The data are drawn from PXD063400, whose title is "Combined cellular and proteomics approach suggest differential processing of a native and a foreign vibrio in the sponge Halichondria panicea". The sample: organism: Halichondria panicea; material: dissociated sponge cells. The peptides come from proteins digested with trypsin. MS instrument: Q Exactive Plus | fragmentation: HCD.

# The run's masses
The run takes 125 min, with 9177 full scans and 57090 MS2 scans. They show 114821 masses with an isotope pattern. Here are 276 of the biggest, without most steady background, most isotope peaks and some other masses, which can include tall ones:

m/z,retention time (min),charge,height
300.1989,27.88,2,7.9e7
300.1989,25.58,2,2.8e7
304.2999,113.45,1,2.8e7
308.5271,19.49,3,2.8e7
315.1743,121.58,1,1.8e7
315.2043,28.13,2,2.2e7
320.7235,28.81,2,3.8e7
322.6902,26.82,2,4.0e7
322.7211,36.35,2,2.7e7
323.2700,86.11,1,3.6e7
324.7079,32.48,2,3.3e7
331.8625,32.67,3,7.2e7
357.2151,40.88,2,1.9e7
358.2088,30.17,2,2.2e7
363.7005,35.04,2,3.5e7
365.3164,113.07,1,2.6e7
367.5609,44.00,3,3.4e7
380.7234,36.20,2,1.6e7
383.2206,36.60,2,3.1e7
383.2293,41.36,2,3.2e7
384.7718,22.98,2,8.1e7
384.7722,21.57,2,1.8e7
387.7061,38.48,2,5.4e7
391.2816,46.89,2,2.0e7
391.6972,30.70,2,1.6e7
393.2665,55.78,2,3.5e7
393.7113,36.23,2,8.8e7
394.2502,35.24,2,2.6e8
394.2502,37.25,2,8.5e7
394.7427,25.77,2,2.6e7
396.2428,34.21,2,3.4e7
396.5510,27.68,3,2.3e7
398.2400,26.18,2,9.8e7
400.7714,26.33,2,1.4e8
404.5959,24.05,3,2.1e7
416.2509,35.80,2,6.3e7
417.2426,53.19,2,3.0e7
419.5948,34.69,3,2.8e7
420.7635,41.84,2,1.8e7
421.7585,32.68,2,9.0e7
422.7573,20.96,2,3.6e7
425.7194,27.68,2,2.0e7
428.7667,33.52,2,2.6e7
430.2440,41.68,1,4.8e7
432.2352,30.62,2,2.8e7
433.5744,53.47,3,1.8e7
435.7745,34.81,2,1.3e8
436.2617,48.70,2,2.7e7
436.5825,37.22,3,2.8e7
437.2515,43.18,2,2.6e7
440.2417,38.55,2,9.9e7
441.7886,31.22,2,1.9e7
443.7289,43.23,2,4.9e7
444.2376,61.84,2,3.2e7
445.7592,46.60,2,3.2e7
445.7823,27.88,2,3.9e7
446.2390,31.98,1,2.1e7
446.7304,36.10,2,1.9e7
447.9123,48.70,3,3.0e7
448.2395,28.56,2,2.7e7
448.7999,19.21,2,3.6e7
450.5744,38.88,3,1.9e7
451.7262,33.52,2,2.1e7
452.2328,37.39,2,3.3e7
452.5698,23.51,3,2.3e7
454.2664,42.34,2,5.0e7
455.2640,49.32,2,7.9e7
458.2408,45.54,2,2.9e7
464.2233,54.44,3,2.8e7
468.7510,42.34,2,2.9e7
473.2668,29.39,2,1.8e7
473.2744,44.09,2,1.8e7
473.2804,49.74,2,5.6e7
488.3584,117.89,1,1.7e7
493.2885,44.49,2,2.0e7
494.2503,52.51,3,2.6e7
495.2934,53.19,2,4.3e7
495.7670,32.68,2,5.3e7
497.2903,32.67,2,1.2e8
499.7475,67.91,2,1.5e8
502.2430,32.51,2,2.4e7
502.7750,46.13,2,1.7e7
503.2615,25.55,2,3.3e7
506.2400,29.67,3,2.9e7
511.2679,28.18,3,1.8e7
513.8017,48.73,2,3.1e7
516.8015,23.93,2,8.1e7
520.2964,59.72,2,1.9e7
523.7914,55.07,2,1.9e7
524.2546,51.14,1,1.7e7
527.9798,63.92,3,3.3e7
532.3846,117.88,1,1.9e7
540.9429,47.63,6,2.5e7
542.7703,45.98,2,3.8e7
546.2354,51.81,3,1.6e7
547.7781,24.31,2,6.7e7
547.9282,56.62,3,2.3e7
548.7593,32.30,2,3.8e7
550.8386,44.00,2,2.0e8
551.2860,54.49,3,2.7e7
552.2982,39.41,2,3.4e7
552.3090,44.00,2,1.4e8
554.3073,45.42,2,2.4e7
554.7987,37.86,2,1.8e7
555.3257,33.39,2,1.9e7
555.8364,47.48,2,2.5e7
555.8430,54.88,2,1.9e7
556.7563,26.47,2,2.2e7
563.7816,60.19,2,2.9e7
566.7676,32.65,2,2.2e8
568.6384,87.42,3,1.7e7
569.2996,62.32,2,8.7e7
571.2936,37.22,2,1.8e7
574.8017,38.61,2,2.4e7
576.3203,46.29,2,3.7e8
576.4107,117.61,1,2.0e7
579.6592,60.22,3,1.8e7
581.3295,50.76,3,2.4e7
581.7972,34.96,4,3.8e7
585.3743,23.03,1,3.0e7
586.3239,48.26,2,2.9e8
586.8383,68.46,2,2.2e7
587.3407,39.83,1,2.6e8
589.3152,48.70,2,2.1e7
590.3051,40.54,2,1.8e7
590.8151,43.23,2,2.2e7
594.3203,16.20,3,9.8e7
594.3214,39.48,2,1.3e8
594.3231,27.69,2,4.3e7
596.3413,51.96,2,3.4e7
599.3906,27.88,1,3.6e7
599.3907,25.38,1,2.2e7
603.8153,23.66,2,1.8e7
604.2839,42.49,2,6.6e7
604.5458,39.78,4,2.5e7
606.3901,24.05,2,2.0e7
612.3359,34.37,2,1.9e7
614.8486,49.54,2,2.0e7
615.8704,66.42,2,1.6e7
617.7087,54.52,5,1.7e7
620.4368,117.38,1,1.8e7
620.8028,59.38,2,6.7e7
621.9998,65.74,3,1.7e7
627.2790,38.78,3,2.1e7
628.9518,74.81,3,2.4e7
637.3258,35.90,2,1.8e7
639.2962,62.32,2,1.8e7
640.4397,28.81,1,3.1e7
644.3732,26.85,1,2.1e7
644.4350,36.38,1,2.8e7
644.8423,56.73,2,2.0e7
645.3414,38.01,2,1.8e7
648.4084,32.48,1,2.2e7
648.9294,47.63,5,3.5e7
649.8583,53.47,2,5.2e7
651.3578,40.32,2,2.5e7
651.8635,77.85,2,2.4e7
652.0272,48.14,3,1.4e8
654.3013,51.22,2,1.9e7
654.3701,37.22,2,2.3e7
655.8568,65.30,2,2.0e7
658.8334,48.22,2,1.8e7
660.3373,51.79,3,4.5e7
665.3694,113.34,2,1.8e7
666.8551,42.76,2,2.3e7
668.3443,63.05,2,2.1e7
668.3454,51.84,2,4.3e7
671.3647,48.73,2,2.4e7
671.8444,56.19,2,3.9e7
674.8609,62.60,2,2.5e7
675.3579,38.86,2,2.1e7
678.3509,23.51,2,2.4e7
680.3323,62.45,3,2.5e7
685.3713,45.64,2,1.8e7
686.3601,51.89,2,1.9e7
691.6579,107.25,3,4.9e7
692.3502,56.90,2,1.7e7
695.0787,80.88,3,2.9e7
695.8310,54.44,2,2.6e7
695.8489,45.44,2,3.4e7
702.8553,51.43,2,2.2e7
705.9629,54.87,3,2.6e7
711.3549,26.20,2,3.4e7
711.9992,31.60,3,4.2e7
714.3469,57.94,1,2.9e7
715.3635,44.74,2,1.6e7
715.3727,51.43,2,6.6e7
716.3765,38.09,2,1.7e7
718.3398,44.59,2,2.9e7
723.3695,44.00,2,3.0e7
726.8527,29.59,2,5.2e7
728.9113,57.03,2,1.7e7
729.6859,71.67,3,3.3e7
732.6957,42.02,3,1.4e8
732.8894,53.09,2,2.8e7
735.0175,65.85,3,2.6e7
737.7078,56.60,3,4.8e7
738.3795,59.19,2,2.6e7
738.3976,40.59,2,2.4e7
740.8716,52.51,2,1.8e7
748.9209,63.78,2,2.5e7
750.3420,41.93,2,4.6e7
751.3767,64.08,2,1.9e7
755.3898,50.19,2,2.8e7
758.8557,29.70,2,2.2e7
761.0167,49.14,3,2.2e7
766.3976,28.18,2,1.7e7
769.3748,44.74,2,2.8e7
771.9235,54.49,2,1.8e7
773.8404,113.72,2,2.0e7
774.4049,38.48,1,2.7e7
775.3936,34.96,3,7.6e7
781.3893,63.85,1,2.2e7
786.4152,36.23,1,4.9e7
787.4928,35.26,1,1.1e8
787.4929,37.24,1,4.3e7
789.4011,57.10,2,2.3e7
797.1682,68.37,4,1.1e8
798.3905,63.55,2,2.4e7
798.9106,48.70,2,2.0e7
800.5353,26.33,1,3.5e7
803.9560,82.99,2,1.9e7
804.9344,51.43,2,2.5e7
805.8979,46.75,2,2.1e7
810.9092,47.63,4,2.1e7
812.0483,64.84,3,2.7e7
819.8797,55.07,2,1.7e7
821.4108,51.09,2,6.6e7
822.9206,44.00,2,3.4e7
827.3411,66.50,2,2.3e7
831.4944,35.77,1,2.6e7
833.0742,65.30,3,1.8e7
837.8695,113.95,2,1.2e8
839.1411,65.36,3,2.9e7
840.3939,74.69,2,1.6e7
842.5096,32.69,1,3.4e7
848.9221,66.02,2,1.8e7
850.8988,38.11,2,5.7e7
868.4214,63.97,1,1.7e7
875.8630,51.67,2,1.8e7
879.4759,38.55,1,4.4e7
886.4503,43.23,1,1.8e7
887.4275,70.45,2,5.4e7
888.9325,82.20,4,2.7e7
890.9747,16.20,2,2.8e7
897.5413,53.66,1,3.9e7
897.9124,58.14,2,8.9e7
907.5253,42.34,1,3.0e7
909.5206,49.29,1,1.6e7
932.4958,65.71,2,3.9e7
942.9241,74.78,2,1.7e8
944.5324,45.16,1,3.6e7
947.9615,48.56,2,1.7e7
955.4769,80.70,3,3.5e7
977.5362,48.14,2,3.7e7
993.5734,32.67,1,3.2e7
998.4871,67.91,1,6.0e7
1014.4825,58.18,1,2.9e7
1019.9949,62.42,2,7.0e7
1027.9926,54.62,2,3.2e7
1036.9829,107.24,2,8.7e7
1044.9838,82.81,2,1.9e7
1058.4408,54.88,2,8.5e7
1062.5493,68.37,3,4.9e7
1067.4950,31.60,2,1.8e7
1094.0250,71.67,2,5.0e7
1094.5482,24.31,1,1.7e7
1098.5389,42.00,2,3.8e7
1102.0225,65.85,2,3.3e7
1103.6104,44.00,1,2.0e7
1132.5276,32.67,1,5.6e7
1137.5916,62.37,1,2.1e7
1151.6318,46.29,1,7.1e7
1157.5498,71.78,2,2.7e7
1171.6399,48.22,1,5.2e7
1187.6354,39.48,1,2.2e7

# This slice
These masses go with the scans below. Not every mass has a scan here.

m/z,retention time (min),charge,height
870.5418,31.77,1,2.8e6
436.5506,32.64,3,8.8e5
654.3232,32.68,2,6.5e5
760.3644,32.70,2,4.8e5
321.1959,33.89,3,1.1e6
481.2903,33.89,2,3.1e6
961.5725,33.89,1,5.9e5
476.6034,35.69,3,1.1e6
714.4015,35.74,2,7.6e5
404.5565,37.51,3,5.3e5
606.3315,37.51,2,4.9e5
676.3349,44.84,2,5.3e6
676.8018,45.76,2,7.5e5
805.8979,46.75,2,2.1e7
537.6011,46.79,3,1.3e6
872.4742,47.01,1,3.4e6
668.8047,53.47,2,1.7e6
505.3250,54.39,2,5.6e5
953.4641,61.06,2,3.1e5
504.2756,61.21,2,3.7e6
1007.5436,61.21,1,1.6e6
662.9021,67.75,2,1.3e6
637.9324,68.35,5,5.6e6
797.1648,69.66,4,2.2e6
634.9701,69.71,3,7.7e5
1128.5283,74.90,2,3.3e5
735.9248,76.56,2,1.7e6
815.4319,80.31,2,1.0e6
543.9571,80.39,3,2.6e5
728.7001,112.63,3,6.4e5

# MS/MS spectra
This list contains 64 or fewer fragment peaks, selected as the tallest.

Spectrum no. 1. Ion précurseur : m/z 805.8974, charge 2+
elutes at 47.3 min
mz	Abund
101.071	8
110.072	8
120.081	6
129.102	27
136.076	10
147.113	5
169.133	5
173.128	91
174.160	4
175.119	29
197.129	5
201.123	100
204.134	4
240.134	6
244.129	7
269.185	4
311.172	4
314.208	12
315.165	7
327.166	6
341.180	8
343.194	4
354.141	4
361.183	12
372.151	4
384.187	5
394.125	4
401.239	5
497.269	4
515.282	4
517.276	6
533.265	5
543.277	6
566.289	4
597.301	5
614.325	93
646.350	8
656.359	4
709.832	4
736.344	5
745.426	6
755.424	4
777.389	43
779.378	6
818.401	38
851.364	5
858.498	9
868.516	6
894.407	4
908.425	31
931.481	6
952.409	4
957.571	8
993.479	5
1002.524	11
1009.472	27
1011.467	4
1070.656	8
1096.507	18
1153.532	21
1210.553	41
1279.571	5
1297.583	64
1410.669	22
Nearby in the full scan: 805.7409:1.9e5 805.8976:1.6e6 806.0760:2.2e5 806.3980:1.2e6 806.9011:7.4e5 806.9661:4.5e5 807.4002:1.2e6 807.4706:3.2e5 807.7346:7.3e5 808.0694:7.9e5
Peptide call: TVLSGGSTM(ox)FPGVADR, probability 95%
Ions assigned: 120.081 = imm(F), 173.128 = a2, 175.119 = y1, 201.123 = b2, 314.208 = b3, 315.165 = internal-LSGG, 361.183 = y3, 401.239 = b4, 497.269 = b6-H2O, 515.282 = b6, 517.276 = y5, 597.301 = y6-NH3, 614.325 = y6, 908.425 = y8, 1009.472 = y9, 1096.507 = y10, 1153.532 = y11, 1210.553 = y12, 1279.571 = y13-H2O, 1297.583 = y13, 1410.669 = y14

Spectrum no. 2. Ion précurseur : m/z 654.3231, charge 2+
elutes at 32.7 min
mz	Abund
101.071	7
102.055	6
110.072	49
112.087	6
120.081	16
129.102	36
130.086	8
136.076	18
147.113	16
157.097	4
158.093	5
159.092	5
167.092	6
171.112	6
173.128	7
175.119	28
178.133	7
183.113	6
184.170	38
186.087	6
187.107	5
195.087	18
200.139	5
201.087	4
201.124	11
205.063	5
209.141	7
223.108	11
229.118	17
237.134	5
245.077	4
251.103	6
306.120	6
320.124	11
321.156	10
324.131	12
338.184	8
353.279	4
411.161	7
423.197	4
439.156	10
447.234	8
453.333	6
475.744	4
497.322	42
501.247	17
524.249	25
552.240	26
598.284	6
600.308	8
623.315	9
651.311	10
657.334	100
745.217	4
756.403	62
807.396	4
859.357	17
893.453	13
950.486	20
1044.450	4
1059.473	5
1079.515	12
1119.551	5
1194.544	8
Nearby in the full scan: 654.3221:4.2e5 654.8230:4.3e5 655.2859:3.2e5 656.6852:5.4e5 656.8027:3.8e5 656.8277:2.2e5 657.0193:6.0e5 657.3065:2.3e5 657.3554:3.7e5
Peptide call: IDEGHVGVYYR, probability 99%
Ions assigned: 102.055 = imm(E), 110.072 = imm(H), 112.087 = imm(R-NH3), 129.102 = internal-VG-CO, 136.076 = imm(Y), 157.097 = internal-VG, 158.093 = y1-NH3, 167.092 = internal-GH-CO, 175.119 = y1, 195.087 = internal-GH, 201.124 = a2, 209.141 = internal-HV-CO, 229.118 = b2, 237.134 = internal-HV, 245.077 = internal-DE, 306.120 = internal-EGH-H2O, 321.156 = y2-NH3, 324.131 = internal-EGH, 338.184 = y2, 423.197 = internal-EGHV, 439.156 = internal-DEGH, 447.234 = y7^2, 475.744 = y8^2, 501.247 = y3, 524.249 = a5, 552.240 = b5, 600.308 = y4, 623.315 = a6, 651.311 = b6, 657.334 = y5, 756.403 = y6, 807.396 = b8, 893.453 = y7, 950.486 = y8, 1079.515 = y9, 1194.544 = y10

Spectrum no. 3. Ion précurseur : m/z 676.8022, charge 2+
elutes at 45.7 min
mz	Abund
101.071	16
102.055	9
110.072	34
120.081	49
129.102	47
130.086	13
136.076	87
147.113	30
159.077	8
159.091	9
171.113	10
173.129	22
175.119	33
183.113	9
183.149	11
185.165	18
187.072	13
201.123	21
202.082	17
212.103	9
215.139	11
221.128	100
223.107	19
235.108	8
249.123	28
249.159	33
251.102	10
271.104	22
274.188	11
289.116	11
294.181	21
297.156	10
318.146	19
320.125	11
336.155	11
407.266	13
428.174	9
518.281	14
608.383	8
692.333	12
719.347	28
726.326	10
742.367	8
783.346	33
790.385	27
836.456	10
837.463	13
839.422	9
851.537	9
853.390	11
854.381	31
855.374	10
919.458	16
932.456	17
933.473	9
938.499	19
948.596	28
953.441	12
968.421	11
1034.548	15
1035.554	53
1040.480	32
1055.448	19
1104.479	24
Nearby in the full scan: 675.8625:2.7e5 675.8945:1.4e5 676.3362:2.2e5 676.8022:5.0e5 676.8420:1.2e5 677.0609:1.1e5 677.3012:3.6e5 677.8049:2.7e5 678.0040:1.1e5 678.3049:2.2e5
Peptide call: TFSYAGFEM(ox)QR, probability 99%
Ions assigned: 101.071 = imm(Q), 102.055 = imm(E), 120.081 = imm(F), 136.076 = imm(Y), 175.119 = y1, 221.128 = a2, 249.123 = b2, 318.146 = b3-H2O, 336.155 = b3, 719.347 = y6-CH4SO, 726.326 = y5, 783.346 = y6, 790.385 = y7-CH4SO, 854.381 = y7, 953.441 = y8-CH4SO, 1040.480 = y9-CH4SO, 1104.479 = y9

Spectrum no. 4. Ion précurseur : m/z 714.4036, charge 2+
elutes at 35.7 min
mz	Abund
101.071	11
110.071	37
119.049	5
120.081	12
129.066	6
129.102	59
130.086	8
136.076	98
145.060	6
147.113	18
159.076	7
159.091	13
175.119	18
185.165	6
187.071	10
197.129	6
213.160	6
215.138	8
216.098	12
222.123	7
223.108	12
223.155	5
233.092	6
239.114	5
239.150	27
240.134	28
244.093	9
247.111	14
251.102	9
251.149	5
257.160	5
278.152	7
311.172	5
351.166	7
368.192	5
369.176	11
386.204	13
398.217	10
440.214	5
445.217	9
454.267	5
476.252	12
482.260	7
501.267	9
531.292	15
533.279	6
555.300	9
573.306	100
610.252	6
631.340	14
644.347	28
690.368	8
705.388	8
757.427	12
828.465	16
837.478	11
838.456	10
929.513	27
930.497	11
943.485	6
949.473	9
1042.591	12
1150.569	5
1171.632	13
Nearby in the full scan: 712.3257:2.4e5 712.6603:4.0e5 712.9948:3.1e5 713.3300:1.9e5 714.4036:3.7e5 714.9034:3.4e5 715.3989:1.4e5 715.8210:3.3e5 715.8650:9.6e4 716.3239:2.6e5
Peptide call: QKEITALAPPTMK, probability 99%
Ions assigned: 101.071 = a1, 129.102 = y1-H2O, 130.086 = y1-NH3, 147.113 = y1, 197.129 = internal-IT-H2O, 215.138 = internal-IT, 239.150 = b2-H2O, 240.134 = b2-NH3, 257.160 = b2, 278.152 = y2, 368.192 = b3-H2O, 369.176 = b3-NH3, 386.204 = b3, 476.252 = y4, 482.260 = b4-NH3, 555.300 = y5-H2O, 573.306 = y5, 644.347 = y6, 705.388 = prec-H2O^2, 757.427 = y7, 828.465 = y8, 837.478 = b8-H2O, 838.456 = b8-NH3, 929.513 = y9, 1042.591 = y10, 1171.632 = y11

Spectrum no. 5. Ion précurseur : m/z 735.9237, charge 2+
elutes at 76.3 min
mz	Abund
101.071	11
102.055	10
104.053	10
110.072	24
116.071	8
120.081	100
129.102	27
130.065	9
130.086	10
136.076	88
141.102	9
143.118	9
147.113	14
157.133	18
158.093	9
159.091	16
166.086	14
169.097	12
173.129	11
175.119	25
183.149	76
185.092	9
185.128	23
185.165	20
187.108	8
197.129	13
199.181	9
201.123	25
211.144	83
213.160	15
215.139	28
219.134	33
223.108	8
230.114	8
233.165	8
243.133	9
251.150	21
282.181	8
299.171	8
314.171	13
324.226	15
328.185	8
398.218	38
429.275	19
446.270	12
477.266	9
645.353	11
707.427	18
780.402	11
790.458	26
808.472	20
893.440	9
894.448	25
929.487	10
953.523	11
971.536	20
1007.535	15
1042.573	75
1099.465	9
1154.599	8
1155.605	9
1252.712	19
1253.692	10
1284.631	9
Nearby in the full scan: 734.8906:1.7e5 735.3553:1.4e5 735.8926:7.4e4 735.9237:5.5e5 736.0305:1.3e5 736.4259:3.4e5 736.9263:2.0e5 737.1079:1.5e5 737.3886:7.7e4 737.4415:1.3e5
Peptide call: IHFPLVTYAPIIS, probability 99%
Ions assigned: 110.072 = imm(H), 120.081 = imm(F), 136.076 = imm(Y), 141.102 = internal-AP-CO, 169.097 = internal-AP, 183.149 = internal-PL-CO, 185.165 = internal-LV-CO, 201.123 = y2-H2O, 211.144 = internal-PL, 213.160 = internal-LV, 219.134 = y2, 251.150 = b2, 282.181 = internal-API, 324.226 = internal-PII, 398.218 = b3, 429.275 = y4, 477.266 = b4-H2O, 707.427 = b6, 790.458 = b7-H2O, 808.472 = b7, 953.523 = b8-H2O, 971.536 = b8, 1042.573 = b9, 1252.712 = b11

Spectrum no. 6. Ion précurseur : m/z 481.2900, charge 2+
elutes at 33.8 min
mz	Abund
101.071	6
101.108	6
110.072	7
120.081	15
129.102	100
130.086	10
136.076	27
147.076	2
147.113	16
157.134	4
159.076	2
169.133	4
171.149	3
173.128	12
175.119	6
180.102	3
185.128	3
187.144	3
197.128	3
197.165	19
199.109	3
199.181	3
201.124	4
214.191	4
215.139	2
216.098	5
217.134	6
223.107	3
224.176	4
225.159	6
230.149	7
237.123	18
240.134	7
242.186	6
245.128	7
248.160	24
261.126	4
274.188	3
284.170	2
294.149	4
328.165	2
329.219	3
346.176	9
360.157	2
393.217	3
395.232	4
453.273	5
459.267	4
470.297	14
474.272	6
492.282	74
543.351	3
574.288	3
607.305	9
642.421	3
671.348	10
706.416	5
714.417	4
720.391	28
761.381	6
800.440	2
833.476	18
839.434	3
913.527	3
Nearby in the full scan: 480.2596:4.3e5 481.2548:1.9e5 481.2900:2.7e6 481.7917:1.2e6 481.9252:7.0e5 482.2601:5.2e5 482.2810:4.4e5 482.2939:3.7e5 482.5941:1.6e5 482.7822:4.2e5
Peptide call: KILDPFTK, probability 99%
Ions assigned: 101.108 = a1, 120.081 = imm(F), 129.102 = y1-H2O, 130.086 = y1-NH3, 147.113 = y1, 214.191 = a2, 217.134 = internal-PF-CO, 224.176 = b2-H2O, 225.159 = b2-NH3, 230.149 = y2-H2O, 242.186 = b2, 245.128 = internal-PF, 248.160 = y2, 328.165 = internal-PFT-H2O, 346.176 = internal-PFT, 360.157 = internal-DPF, 395.232 = y3, 453.273 = b4-NH3, 470.297 = b4, 474.272 = y4-H2O, 492.282 = y4, 607.305 = y5, 714.417 = b6, 720.391 = y6, 833.476 = y7

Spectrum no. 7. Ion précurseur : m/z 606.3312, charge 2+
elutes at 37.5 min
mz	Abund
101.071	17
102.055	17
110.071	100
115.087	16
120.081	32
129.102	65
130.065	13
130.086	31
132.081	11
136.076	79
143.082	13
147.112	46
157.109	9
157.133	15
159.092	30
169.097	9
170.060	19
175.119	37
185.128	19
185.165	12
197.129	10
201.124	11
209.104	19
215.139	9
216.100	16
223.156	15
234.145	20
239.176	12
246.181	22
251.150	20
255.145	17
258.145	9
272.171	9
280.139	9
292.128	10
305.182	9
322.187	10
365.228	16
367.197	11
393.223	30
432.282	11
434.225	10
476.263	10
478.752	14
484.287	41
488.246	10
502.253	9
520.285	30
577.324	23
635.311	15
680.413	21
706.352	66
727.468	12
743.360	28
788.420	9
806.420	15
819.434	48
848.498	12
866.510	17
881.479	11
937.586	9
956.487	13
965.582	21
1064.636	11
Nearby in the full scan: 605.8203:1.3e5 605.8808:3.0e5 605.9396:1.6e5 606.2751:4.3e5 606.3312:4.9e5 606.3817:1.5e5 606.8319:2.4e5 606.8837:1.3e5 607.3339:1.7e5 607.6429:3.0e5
Peptide call: IAAHIADFTPR, probability 50%; else IAAHLADFTPR, probability 50%
Ions assigned (top candidate): 110.071 = imm(H), 120.081 = imm(F), 157.109 = y1-H2O, 157.133 = a2, 175.119 = y1, 185.128 = b2, 255.145 = y2-NH3, 272.171 = y2, 280.139 = internal-AAH, 322.187 = internal-AHI, 365.228 = a4, 393.223 = b4, 478.752 = y8^2, 520.285 = y4, 635.311 = y5, 706.352 = y6, 819.434 = y7, 956.487 = y8

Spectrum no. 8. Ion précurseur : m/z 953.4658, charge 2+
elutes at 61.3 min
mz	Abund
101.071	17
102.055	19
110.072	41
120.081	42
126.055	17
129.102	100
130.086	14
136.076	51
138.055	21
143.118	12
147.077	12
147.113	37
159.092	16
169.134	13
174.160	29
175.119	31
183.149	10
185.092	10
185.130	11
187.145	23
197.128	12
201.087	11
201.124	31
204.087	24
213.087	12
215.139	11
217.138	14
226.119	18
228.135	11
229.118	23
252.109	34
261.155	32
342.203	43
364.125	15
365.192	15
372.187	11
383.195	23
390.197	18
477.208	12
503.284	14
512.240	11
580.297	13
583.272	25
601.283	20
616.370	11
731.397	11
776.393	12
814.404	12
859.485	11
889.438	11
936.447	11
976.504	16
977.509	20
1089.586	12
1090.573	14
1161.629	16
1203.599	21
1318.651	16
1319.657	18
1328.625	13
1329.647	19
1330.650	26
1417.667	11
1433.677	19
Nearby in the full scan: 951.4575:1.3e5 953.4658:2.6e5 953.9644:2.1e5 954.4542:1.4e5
Peptide call: LDLMDDGTDAKDILENK, probability 99%
Ions assigned: 102.055 = imm(E), 129.102 = y1-H2O, 130.086 = y1-NH3, 147.113 = y1, 201.124 = a2, 229.118 = b2, 261.155 = y2, 342.203 = b3, 372.187 = y3-H2O, 390.197 = y3, 503.284 = y4, 616.370 = y5, 731.397 = y6, 859.485 = y7, 1318.651 = y12, 1319.657 = y12 13C, 1433.677 = y13

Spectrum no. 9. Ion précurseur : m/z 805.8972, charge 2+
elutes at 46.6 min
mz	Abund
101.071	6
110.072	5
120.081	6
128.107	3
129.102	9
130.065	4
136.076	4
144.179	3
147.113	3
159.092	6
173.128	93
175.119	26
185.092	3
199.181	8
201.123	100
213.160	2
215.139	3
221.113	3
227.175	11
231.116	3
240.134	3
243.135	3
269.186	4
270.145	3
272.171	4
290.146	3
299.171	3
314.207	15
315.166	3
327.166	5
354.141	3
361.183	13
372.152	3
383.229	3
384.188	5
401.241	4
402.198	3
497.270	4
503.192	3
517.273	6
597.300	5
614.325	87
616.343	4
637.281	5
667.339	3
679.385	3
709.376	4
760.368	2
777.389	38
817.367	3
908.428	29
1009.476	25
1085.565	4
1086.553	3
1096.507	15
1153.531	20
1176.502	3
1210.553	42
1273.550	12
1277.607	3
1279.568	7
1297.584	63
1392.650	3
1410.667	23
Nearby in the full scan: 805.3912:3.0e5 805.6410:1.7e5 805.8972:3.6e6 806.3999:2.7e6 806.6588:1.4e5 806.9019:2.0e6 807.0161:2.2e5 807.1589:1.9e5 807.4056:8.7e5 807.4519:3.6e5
The same precursor as scan 1. Shared peaks include scan 1's y6, y8, y9, y10, y11, y12, y13 and y14.
Peptide call: TVLSGGSTM(ox)FPGVADR, probability 90%; else TVLSGGSTMFP(ox)GVADR, probability 5%
Ions assigned (top candidate): 120.081 = imm(F), 173.128 = a2, 175.119 = y1, 201.123 = b2, 213.160 = internal-VL, 290.146 = y2, 314.207 = b3, 315.166 = internal-LSGG, 361.183 = y3, 383.229 = b4-H2O, 401.241 = b4, 497.270 = b6-H2O, 517.273 = y5, 597.300 = y6-NH3, 614.325 = y6, 908.428 = y8, 1009.476 = y9, 1096.507 = y10, 1153.531 = y11, 1210.553 = y12, 1279.568 = y13-H2O, 1297.584 = y13, 1392.650 = y14-H2O, 1410.667 = y14

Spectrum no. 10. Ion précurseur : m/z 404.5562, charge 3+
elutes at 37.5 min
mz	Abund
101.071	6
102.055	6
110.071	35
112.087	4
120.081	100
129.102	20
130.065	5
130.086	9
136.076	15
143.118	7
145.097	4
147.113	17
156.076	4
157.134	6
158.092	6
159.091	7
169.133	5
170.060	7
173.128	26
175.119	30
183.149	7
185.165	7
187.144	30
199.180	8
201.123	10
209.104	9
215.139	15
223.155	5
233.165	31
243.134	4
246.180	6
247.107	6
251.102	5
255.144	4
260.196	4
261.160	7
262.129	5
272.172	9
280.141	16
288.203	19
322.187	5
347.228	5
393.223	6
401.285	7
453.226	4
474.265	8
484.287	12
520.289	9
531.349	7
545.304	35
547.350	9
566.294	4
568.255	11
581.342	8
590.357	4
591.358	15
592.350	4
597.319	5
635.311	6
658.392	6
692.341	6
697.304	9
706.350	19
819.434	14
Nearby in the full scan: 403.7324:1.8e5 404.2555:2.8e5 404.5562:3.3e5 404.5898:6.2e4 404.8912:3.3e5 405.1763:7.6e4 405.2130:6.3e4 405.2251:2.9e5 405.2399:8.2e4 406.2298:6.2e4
Peptide call: IAAHIADFTPR, probability 50%; else IAAHLADFTPR, probability 50%
Ions assigned (top candidate): 110.071 = imm(H), 112.087 = imm(R-NH3), 120.081 = imm(F), 157.134 = a2, 158.092 = y1-NH3, 175.119 = y1, 255.144 = y2-NH3, 272.172 = y2, 280.141 = internal-AAH, 322.187 = internal-AHI, 393.223 = b4, 520.289 = y4, 635.311 = y5, 706.350 = y6, 819.434 = y7

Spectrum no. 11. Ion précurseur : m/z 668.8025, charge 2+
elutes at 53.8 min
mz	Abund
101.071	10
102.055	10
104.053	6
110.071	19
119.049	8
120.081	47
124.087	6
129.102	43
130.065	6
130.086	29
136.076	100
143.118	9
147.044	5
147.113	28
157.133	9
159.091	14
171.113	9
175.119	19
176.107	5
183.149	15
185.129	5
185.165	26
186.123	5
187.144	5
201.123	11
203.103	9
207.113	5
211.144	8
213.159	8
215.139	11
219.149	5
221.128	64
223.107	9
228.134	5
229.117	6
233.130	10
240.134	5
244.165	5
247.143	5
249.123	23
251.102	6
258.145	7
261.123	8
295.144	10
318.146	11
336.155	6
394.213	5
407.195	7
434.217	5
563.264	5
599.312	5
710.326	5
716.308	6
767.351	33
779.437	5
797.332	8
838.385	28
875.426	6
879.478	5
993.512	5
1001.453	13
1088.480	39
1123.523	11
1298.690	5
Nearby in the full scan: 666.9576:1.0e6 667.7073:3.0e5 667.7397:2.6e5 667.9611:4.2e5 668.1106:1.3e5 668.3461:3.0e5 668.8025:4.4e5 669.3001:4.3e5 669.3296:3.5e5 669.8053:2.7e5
Relative to scan 3, the neutral mass is about 16.00 Da lighter. Recurring here: that scan's b2, b3 and y1. Moved by the same mass: that scan's y5 to 710.326, y6 to 767.351, y7 to 838.385, y9 to 1088.480.
Peptide call: TFSYAGFEMQR, probability 99%
Ions assigned: 101.071 = imm(Q), 102.055 = imm(E), 104.053 = imm(M), 120.081 = imm(F), 136.076 = imm(Y), 175.119 = y1, 221.128 = a2, 223.107 = internal-SY-CO, 249.123 = b2, 251.102 = internal-SY, 318.146 = b3-H2O, 336.155 = b3, 434.217 = y3, 563.264 = y4, 710.326 = y5, 767.351 = y6, 838.385 = y7, 1001.453 = y8, 1088.480 = y9

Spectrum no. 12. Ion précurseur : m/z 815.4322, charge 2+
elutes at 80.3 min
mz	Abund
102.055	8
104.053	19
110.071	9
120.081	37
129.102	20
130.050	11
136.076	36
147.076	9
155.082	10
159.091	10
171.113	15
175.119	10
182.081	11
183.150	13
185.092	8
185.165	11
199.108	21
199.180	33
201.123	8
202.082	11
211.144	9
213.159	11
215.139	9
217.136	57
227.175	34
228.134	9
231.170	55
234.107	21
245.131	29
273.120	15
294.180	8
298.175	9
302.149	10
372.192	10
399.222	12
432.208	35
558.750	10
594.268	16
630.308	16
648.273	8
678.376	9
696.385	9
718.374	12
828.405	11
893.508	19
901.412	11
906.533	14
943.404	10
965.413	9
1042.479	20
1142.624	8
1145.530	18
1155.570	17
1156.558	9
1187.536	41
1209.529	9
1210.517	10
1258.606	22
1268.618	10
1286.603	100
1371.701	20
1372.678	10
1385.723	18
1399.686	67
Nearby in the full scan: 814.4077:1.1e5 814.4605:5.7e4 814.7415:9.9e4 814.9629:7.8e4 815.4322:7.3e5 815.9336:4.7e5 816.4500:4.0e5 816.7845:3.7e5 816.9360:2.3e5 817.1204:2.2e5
Peptide call: MLNEDELRDAVLLV, probability 85%
Ions assigned: 102.055 = imm(E), 104.053 = imm(M), 213.159 = y2-H2O, 217.136 = a2, 231.170 = y2, 245.131 = b2, 399.222 = internal-DAVL, 558.750 = b9^2, 594.268 = b10^2, 1187.536 = b10, 1258.606 = a11, 1286.603 = b11, 1385.723 = y12, 1399.686 = b12

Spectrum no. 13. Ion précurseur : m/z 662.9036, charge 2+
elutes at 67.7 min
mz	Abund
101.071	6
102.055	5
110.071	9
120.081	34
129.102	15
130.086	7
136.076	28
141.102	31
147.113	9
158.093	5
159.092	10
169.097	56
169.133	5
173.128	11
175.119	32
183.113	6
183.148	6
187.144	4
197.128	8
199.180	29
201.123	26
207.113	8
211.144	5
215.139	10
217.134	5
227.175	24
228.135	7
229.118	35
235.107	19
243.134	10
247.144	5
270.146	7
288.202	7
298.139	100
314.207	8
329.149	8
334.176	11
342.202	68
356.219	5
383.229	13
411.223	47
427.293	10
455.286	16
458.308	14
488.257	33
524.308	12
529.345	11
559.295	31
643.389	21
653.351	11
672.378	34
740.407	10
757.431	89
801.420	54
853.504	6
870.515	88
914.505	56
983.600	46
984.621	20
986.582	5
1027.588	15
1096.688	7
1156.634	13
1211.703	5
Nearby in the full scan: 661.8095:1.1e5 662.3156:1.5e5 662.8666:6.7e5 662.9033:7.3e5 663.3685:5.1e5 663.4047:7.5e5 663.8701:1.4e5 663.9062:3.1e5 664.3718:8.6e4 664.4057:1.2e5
Peptide call: LDILINNLGAIR, probability 99%
Ions assigned: 158.093 = y1-NH3, 175.119 = y1, 201.123 = a2, 229.118 = b2, 288.202 = y2, 314.207 = a3, 342.202 = b3, 427.293 = a4, 455.286 = b4, 529.345 = y5, 643.389 = y6, 740.407 = y7-NH3, 757.431 = y7, 870.515 = y8, 983.600 = y9, 1096.688 = y10, 1211.703 = y11

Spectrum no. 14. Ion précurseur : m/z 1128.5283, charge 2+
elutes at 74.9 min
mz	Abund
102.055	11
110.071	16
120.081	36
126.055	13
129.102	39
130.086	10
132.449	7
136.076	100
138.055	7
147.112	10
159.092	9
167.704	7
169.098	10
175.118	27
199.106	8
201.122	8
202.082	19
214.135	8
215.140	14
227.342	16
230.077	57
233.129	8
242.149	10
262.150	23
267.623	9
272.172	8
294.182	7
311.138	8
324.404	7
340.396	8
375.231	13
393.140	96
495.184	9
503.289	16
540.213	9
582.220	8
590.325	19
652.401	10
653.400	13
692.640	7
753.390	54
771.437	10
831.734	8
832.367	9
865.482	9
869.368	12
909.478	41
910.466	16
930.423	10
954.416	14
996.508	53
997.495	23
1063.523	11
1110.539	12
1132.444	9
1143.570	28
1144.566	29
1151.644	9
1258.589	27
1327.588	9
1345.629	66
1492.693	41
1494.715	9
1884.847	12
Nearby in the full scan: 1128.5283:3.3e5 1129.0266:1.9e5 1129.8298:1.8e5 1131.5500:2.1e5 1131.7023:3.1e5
Peptide call: SQRNDYFSDFSGVYSQISR, probability 98%
Ions assigned: 120.081 = imm(F), 136.076 = imm(Y), 175.118 = y1, 201.122 = internal-IS, 202.082 = internal-ND-CO, 230.077 = internal-ND, 242.149 = internal-QI, 262.150 = y2, 311.138 = internal-YF, 375.231 = y3, 393.140 = internal-NDY, 503.289 = y4, 590.325 = y5, 753.390 = y6, 909.478 = y8, 996.508 = y9, 1143.570 = y10, 1144.566 = y10 13C, 1258.589 = y11, 1345.629 = y12, 1492.693 = y13, 1884.847 = y16

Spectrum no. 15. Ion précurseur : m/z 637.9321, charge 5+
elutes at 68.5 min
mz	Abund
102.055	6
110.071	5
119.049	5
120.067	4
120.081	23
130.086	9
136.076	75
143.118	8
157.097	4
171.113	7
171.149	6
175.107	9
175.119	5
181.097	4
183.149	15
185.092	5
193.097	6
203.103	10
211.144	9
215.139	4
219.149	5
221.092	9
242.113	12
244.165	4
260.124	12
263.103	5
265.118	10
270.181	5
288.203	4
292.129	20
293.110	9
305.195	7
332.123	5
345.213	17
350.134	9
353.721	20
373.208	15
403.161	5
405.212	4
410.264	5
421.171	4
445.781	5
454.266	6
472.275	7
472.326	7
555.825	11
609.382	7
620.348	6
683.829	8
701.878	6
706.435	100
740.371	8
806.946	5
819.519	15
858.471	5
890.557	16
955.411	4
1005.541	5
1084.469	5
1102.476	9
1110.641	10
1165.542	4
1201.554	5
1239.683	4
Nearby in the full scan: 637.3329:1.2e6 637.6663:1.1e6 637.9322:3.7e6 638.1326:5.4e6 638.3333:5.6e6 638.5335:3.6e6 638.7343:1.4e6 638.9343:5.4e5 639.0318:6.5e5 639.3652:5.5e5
Peptide call: TTGIVFDSGDGVSHTVPIYEGYALPHAIIR, probability 50%; else TTGIVFDSGDGVSHTVPIYEGYALPHAILR, probability 50%
Ions assigned (top candidate): 102.055 = imm(E), 110.071 = imm(H), 120.081 = imm(F), 136.076 = imm(Y), 143.118 = internal-GI-CO, 157.097 = internal-GV, 171.113 = internal-GI, 175.107 = a2, 175.119 = y1, 183.149 = internal-PI-CO, 185.092 = b2-H2O, 193.097 = internal-GY-CO, 203.103 = b2, 211.144 = internal-PI, 221.092 = internal-GY, 242.113 = b3-H2O, 260.124 = b3, 263.103 = internal-FD, 270.181 = internal-GIV, 288.203 = y2, 292.129 = internal-GYA, 305.195 = y5^2, 332.123 = internal-FDS-H2O, 345.213 = a4, 350.134 = internal-FDS, 353.721 = y6^2, 373.208 = b4, 405.212 = internal-GYAL, 410.264 = y7^2, 421.171 = internal-EGYA, 445.781 = y8^2, 454.266 = b5-H2O, 472.275 = b5, 472.326 = y4, 555.825 = y10^2, 609.382 = y5, 620.348 = y11^2, 701.878 = y12^2, 706.435 = y6, 806.946 = y14^2, 819.519 = y7, 890.557 = y8, 1110.641 = y10, 1239.683 = y11

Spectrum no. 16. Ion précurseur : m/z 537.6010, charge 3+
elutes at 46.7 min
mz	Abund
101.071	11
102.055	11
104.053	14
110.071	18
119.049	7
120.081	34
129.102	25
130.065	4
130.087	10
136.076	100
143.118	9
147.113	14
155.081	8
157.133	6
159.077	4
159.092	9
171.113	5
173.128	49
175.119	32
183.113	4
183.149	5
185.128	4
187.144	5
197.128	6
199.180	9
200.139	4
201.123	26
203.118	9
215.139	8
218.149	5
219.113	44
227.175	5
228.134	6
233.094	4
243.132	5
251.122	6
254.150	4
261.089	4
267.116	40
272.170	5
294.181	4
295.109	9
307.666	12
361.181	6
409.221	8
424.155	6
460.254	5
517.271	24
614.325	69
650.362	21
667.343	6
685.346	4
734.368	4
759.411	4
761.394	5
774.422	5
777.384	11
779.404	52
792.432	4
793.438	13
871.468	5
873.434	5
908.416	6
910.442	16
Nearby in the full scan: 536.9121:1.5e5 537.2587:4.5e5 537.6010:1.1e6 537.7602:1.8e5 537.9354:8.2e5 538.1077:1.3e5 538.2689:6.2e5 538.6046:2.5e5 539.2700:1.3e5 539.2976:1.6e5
Same neutral mass as scan 1, at another charge. Recurring here: that scan's b2, y1, y3, y5 and y6.
Peptide call: TVLSGGSTM(ox)FPGVADR, probability 99%
Ions assigned: 104.053 = imm(M), 120.081 = imm(F), 173.128 = a2, 175.119 = y1, 183.113 = b2-H2O, 201.123 = b2, 228.134 = internal-GVA, 254.150 = internal-PGV, 307.666 = y6^2, 361.181 = y3, 460.254 = y4, 517.271 = y5, 614.325 = y6, 685.346 = b8-H2O, 761.394 = y7

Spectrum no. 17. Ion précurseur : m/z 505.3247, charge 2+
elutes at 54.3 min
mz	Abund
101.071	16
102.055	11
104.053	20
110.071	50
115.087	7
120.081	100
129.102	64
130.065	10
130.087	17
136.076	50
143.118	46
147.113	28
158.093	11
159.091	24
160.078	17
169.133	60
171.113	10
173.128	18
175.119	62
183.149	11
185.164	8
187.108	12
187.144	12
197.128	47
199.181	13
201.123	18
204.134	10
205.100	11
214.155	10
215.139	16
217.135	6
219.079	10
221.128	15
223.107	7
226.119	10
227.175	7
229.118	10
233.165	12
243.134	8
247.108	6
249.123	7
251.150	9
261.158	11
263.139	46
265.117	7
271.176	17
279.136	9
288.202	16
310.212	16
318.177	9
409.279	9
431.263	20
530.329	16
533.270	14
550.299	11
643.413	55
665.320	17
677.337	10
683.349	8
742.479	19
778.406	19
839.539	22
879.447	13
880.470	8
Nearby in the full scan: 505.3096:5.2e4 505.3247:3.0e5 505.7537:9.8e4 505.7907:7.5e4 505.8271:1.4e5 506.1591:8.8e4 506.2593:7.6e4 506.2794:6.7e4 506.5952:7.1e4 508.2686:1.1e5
Peptide call: GIPVLVLGNK, probability 99%
Ions assigned: 129.102 = y1-H2O, 130.087 = y1-NH3, 143.118 = a2, 147.113 = y1, 171.113 = b2, 261.158 = y2, 318.177 = y3, 431.263 = y4, 530.329 = y5, 643.413 = y6, 742.479 = y7, 839.539 = y8

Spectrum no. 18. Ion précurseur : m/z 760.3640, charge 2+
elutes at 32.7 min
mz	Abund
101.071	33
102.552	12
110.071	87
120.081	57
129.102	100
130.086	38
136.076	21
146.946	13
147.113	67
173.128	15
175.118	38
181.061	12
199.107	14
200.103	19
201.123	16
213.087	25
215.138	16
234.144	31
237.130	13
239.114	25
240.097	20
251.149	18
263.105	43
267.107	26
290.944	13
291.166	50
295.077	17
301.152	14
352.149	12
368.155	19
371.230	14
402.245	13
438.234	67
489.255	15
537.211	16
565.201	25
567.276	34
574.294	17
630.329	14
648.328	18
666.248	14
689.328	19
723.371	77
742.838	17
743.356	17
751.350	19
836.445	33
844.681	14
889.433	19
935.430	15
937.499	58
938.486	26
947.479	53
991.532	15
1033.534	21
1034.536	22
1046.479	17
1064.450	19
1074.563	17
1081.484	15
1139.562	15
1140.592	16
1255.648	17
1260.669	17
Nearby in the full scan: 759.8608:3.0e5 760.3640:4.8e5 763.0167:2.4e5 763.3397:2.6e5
Peptide call: QDSNHTIGVEFGSK via the M+1 peak, probability 98%
Ions assigned: 101.071 = a1, 110.071 = imm(H), 120.081 = imm(F), 129.102 = y1-H2O, 130.086 = y1-NH3, 147.113 = y1, 215.138 = internal-TI, 234.144 = y2, 239.114 = internal-HT, 291.166 = y3, 371.230 = internal-TIGV, 438.234 = y4, 565.201 = b5-NH3, 567.276 = y5, 648.328 = y6-H2O, 666.248 = b6-NH3, 723.371 = y7, 751.350 = prec-NH3^2, 836.445 = y8, 935.430 = b9-NH3, 937.499 = y9, 1074.563 = y10, 1081.484 = b10

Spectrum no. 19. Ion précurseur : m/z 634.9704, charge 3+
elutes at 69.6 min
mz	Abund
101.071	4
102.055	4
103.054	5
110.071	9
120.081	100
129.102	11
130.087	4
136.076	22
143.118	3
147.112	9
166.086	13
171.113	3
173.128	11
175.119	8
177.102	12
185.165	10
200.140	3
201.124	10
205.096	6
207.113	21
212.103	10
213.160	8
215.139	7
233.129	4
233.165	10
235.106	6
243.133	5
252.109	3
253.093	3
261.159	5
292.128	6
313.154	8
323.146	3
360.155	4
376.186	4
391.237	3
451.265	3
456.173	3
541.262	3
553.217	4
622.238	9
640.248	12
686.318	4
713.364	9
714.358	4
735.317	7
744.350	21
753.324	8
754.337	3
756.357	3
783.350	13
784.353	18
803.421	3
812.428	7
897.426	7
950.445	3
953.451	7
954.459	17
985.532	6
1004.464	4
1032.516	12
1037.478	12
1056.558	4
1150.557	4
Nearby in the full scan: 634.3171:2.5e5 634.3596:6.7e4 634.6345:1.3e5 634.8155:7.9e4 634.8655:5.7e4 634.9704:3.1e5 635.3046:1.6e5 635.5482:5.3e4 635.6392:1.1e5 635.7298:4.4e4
Peptide call: HDWNSLLSDDESLLMK, probability 99%
Ions assigned: 102.055 = imm(E), 110.071 = imm(H), 129.102 = y1-H2O, 130.087 = y1-NH3, 147.112 = y1, 253.093 = b2, 391.237 = y3, 553.217 = b4, 622.238 = b5-H2O, 640.248 = b5, 735.317 = b6-H2O, 753.324 = b6, 950.445 = y8, 953.451 = b8, 1037.478 = y9, 1150.557 = y10

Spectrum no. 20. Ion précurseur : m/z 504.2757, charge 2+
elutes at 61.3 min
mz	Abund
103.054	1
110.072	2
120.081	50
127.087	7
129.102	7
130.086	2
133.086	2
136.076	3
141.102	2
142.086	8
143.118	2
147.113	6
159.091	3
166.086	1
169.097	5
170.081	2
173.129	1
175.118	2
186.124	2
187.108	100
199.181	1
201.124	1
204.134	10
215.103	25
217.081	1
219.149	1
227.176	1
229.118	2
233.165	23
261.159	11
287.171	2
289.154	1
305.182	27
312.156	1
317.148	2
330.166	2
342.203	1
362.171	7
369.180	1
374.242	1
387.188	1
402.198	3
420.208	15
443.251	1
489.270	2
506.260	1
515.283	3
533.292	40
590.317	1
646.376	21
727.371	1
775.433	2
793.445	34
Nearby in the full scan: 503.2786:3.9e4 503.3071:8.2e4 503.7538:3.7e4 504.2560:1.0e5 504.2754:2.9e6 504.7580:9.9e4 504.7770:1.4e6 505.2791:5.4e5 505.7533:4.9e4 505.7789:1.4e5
Peptide call: DVFILDTGK, probability 99%
Ions assigned: 120.081 = imm(F), 129.102 = y1-H2O, 130.086 = y1-NH3, 147.113 = y1, 186.124 = y2-H2O, 187.108 = a2, 199.181 = internal-IL-CO, 201.124 = internal-LD-CO, 204.134 = y2, 215.103 = b2, 217.081 = internal-DT, 227.176 = internal-IL, 229.118 = internal-LD, 233.165 = internal-FI-CO, 261.159 = internal-FI, 287.171 = y3-H2O, 305.182 = y3, 312.156 = internal-LDT-H2O, 330.166 = internal-LDT, 342.203 = internal-ILD, 362.171 = b3, 374.242 = internal-FIL, 387.188 = internal-LDTG, 402.198 = y4-H2O, 420.208 = y4, 443.251 = internal-ILDT, 489.270 = internal-FILD, 515.283 = y5-H2O, 533.292 = y5, 646.376 = y6, 775.433 = y7-H2O, 793.445 = y7

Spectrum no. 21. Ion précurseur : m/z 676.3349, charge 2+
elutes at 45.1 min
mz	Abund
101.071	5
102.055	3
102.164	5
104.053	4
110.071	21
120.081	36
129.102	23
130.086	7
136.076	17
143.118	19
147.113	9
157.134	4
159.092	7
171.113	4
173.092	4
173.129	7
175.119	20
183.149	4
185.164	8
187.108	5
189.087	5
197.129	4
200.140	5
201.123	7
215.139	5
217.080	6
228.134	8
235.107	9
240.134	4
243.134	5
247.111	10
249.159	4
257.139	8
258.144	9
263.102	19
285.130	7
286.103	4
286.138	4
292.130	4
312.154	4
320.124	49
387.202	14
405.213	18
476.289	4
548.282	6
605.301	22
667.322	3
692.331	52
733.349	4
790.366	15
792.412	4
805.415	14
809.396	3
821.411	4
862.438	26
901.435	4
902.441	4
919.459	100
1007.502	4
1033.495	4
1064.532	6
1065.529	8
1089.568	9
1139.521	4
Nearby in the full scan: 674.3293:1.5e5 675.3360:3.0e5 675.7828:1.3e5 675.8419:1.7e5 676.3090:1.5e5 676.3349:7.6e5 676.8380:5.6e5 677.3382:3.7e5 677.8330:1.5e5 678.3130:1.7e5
Peptide call: FDGIGGISGGGATSR, probability 50%; else FDGIGGLSGGGATSR, probability 50%
Ions assigned (top candidate): 120.081 = imm(F), 143.118 = internal-GI-CO, 171.113 = internal-GI, 173.092 = internal-AT, 173.129 = internal-IS-CO, 175.119 = y1, 189.087 = internal-TS, 201.123 = internal-IS, 228.134 = internal-GIG, 235.107 = a2, 240.134 = internal-GIS-H2O, 258.144 = internal-GIS, 263.102 = b2, 286.138 = internal-DGI, 292.130 = a3, 320.124 = b3, 548.282 = y6, 605.301 = y7, 667.322 = prec-H2O^2, 692.331 = y8, 805.415 = y9, 862.438 = y10, 919.459 = y11, 1089.568 = y13

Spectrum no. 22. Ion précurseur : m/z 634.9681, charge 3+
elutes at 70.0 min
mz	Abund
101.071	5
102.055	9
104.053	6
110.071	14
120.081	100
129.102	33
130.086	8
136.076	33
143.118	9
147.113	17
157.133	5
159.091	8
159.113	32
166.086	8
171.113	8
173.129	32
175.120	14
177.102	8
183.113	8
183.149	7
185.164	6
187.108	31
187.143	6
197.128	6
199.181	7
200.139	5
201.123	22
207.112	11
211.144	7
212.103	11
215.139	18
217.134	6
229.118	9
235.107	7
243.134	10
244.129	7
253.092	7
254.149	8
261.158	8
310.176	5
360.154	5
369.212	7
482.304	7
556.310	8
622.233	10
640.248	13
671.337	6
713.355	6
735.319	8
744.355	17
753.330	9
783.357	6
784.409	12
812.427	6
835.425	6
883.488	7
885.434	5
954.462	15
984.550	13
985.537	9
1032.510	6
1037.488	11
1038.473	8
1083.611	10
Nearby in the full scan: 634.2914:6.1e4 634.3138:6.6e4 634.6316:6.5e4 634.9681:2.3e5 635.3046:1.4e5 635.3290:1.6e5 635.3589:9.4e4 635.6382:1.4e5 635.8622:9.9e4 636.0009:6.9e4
The same precursor as scan 19 and at about the same time. Recurring here: scan 19's b2, b5, b6, y1 and y9.
Peptide call: HDWNSLLSDDESLLMK, probability 90%
Ions assigned: 102.055 = imm(E), 104.053 = imm(M), 110.071 = imm(H), 129.102 = y1-H2O, 130.086 = y1-NH3, 147.113 = y1, 159.091 = imm(W), 253.092 = b2, 622.233 = b5-H2O, 640.248 = b5, 735.319 = b6-H2O, 753.330 = b6, 835.425 = y7, 1037.488 = y9

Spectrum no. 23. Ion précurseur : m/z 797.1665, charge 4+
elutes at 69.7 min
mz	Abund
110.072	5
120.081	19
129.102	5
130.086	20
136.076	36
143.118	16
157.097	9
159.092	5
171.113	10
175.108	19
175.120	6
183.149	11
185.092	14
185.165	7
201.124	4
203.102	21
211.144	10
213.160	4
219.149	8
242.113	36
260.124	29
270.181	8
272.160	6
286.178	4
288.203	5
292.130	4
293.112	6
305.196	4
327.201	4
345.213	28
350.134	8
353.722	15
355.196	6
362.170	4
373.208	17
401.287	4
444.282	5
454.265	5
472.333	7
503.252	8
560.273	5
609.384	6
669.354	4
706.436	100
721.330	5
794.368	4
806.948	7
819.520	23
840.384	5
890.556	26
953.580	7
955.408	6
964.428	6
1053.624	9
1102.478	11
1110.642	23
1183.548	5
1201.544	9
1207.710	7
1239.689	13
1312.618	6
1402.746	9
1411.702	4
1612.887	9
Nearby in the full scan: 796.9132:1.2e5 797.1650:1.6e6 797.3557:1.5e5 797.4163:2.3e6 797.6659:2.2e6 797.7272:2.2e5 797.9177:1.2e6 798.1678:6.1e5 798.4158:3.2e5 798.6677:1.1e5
Peptide call: TTGIVFDSGDGVSHTVPIYEGYALPHAIIR, probability 50%; else TTGIVFDSGDGVSHTVPIYEGYALPHAILR, probability 50%
Ions assigned (top candidate): 110.072 = imm(H), 120.081 = imm(F), 129.102 = internal-GV-CO, 136.076 = imm(Y), 143.118 = internal-GI-CO, 157.097 = internal-GV, 171.113 = internal-GI, 175.108 = a2, 175.120 = y1, 183.149 = internal-PI-CO, 185.092 = b2-H2O, 185.165 = internal-IV-CO, 201.124 = internal-TV, 203.102 = b2, 211.144 = internal-PI, 213.160 = internal-IV, 242.113 = b3-H2O, 260.124 = b3, 270.181 = internal-GIV, 272.160 = internal-TGI, 288.203 = y2, 292.130 = internal-GYA, 293.112 = internal-YE, 305.196 = y5^2, 345.213 = a4, 350.134 = internal-FDS, 353.722 = y6^2, 355.196 = b4-H2O, 362.170 = internal-VFD, 373.208 = b4, 401.287 = y3, 454.265 = b5-H2O, 503.252 = internal-PIYE, 560.273 = internal-PIYEG, 609.384 = y5, 706.436 = y6, 806.948 = y14^2, 819.520 = y7, 890.556 = y8, 1053.624 = y9, 1110.642 = y10, 1239.689 = y11, 1402.746 = y12, 1612.887 = y14

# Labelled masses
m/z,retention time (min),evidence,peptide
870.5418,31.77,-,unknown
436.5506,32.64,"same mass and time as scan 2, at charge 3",IDEGHVGVYYR
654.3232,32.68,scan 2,IDEGHVGVYYR
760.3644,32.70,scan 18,QDSNHTIGVEFGSK via the M+1 peak
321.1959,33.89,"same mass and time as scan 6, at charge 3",KILDPFTK
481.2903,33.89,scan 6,KILDPFTK
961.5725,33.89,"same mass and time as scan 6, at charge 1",KILDPFTK
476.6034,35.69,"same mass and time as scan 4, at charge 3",QKEITALAPPTMK
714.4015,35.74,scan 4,QKEITALAPPTMK
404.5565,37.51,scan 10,IAAHIADFTPR (I or L uncertain)
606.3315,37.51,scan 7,IAAHIADFTPR (I or L uncertain)
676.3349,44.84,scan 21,FDGIGGISGGGATSR (I or L uncertain)
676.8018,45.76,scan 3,TFSYAGFEM(ox)QR
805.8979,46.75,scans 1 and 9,TVLSGGSTM(ox)FPGVADR
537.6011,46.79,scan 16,TVLSGGSTM(ox)FPGVADR
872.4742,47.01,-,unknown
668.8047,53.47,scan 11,TFSYAGFEMQR
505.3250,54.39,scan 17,GIPVLVLGNK
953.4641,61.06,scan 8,LDLMDDGTDAKDILENK
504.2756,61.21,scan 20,DVFILDTGK
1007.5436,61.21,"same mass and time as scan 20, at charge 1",DVFILDTGK
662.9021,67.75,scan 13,LDILINNLGAIR
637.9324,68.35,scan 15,TTGIVFDSGDGVSHTVPIYEGYALPHAIIR (I or L uncertain)
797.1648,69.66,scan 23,TTGIVFDSGDGVSHTVPIYEGYALPHAIIR (I or L uncertain)
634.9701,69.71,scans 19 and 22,HDWNSLLSDDESLLMK
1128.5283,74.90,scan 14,SQRNDYFSDFSGVYSQISR
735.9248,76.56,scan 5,IHFPLVTYAPIIS
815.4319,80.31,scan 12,MLNEDELRDAVLLV
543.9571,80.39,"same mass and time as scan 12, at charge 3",MLNEDELRDAVLLV
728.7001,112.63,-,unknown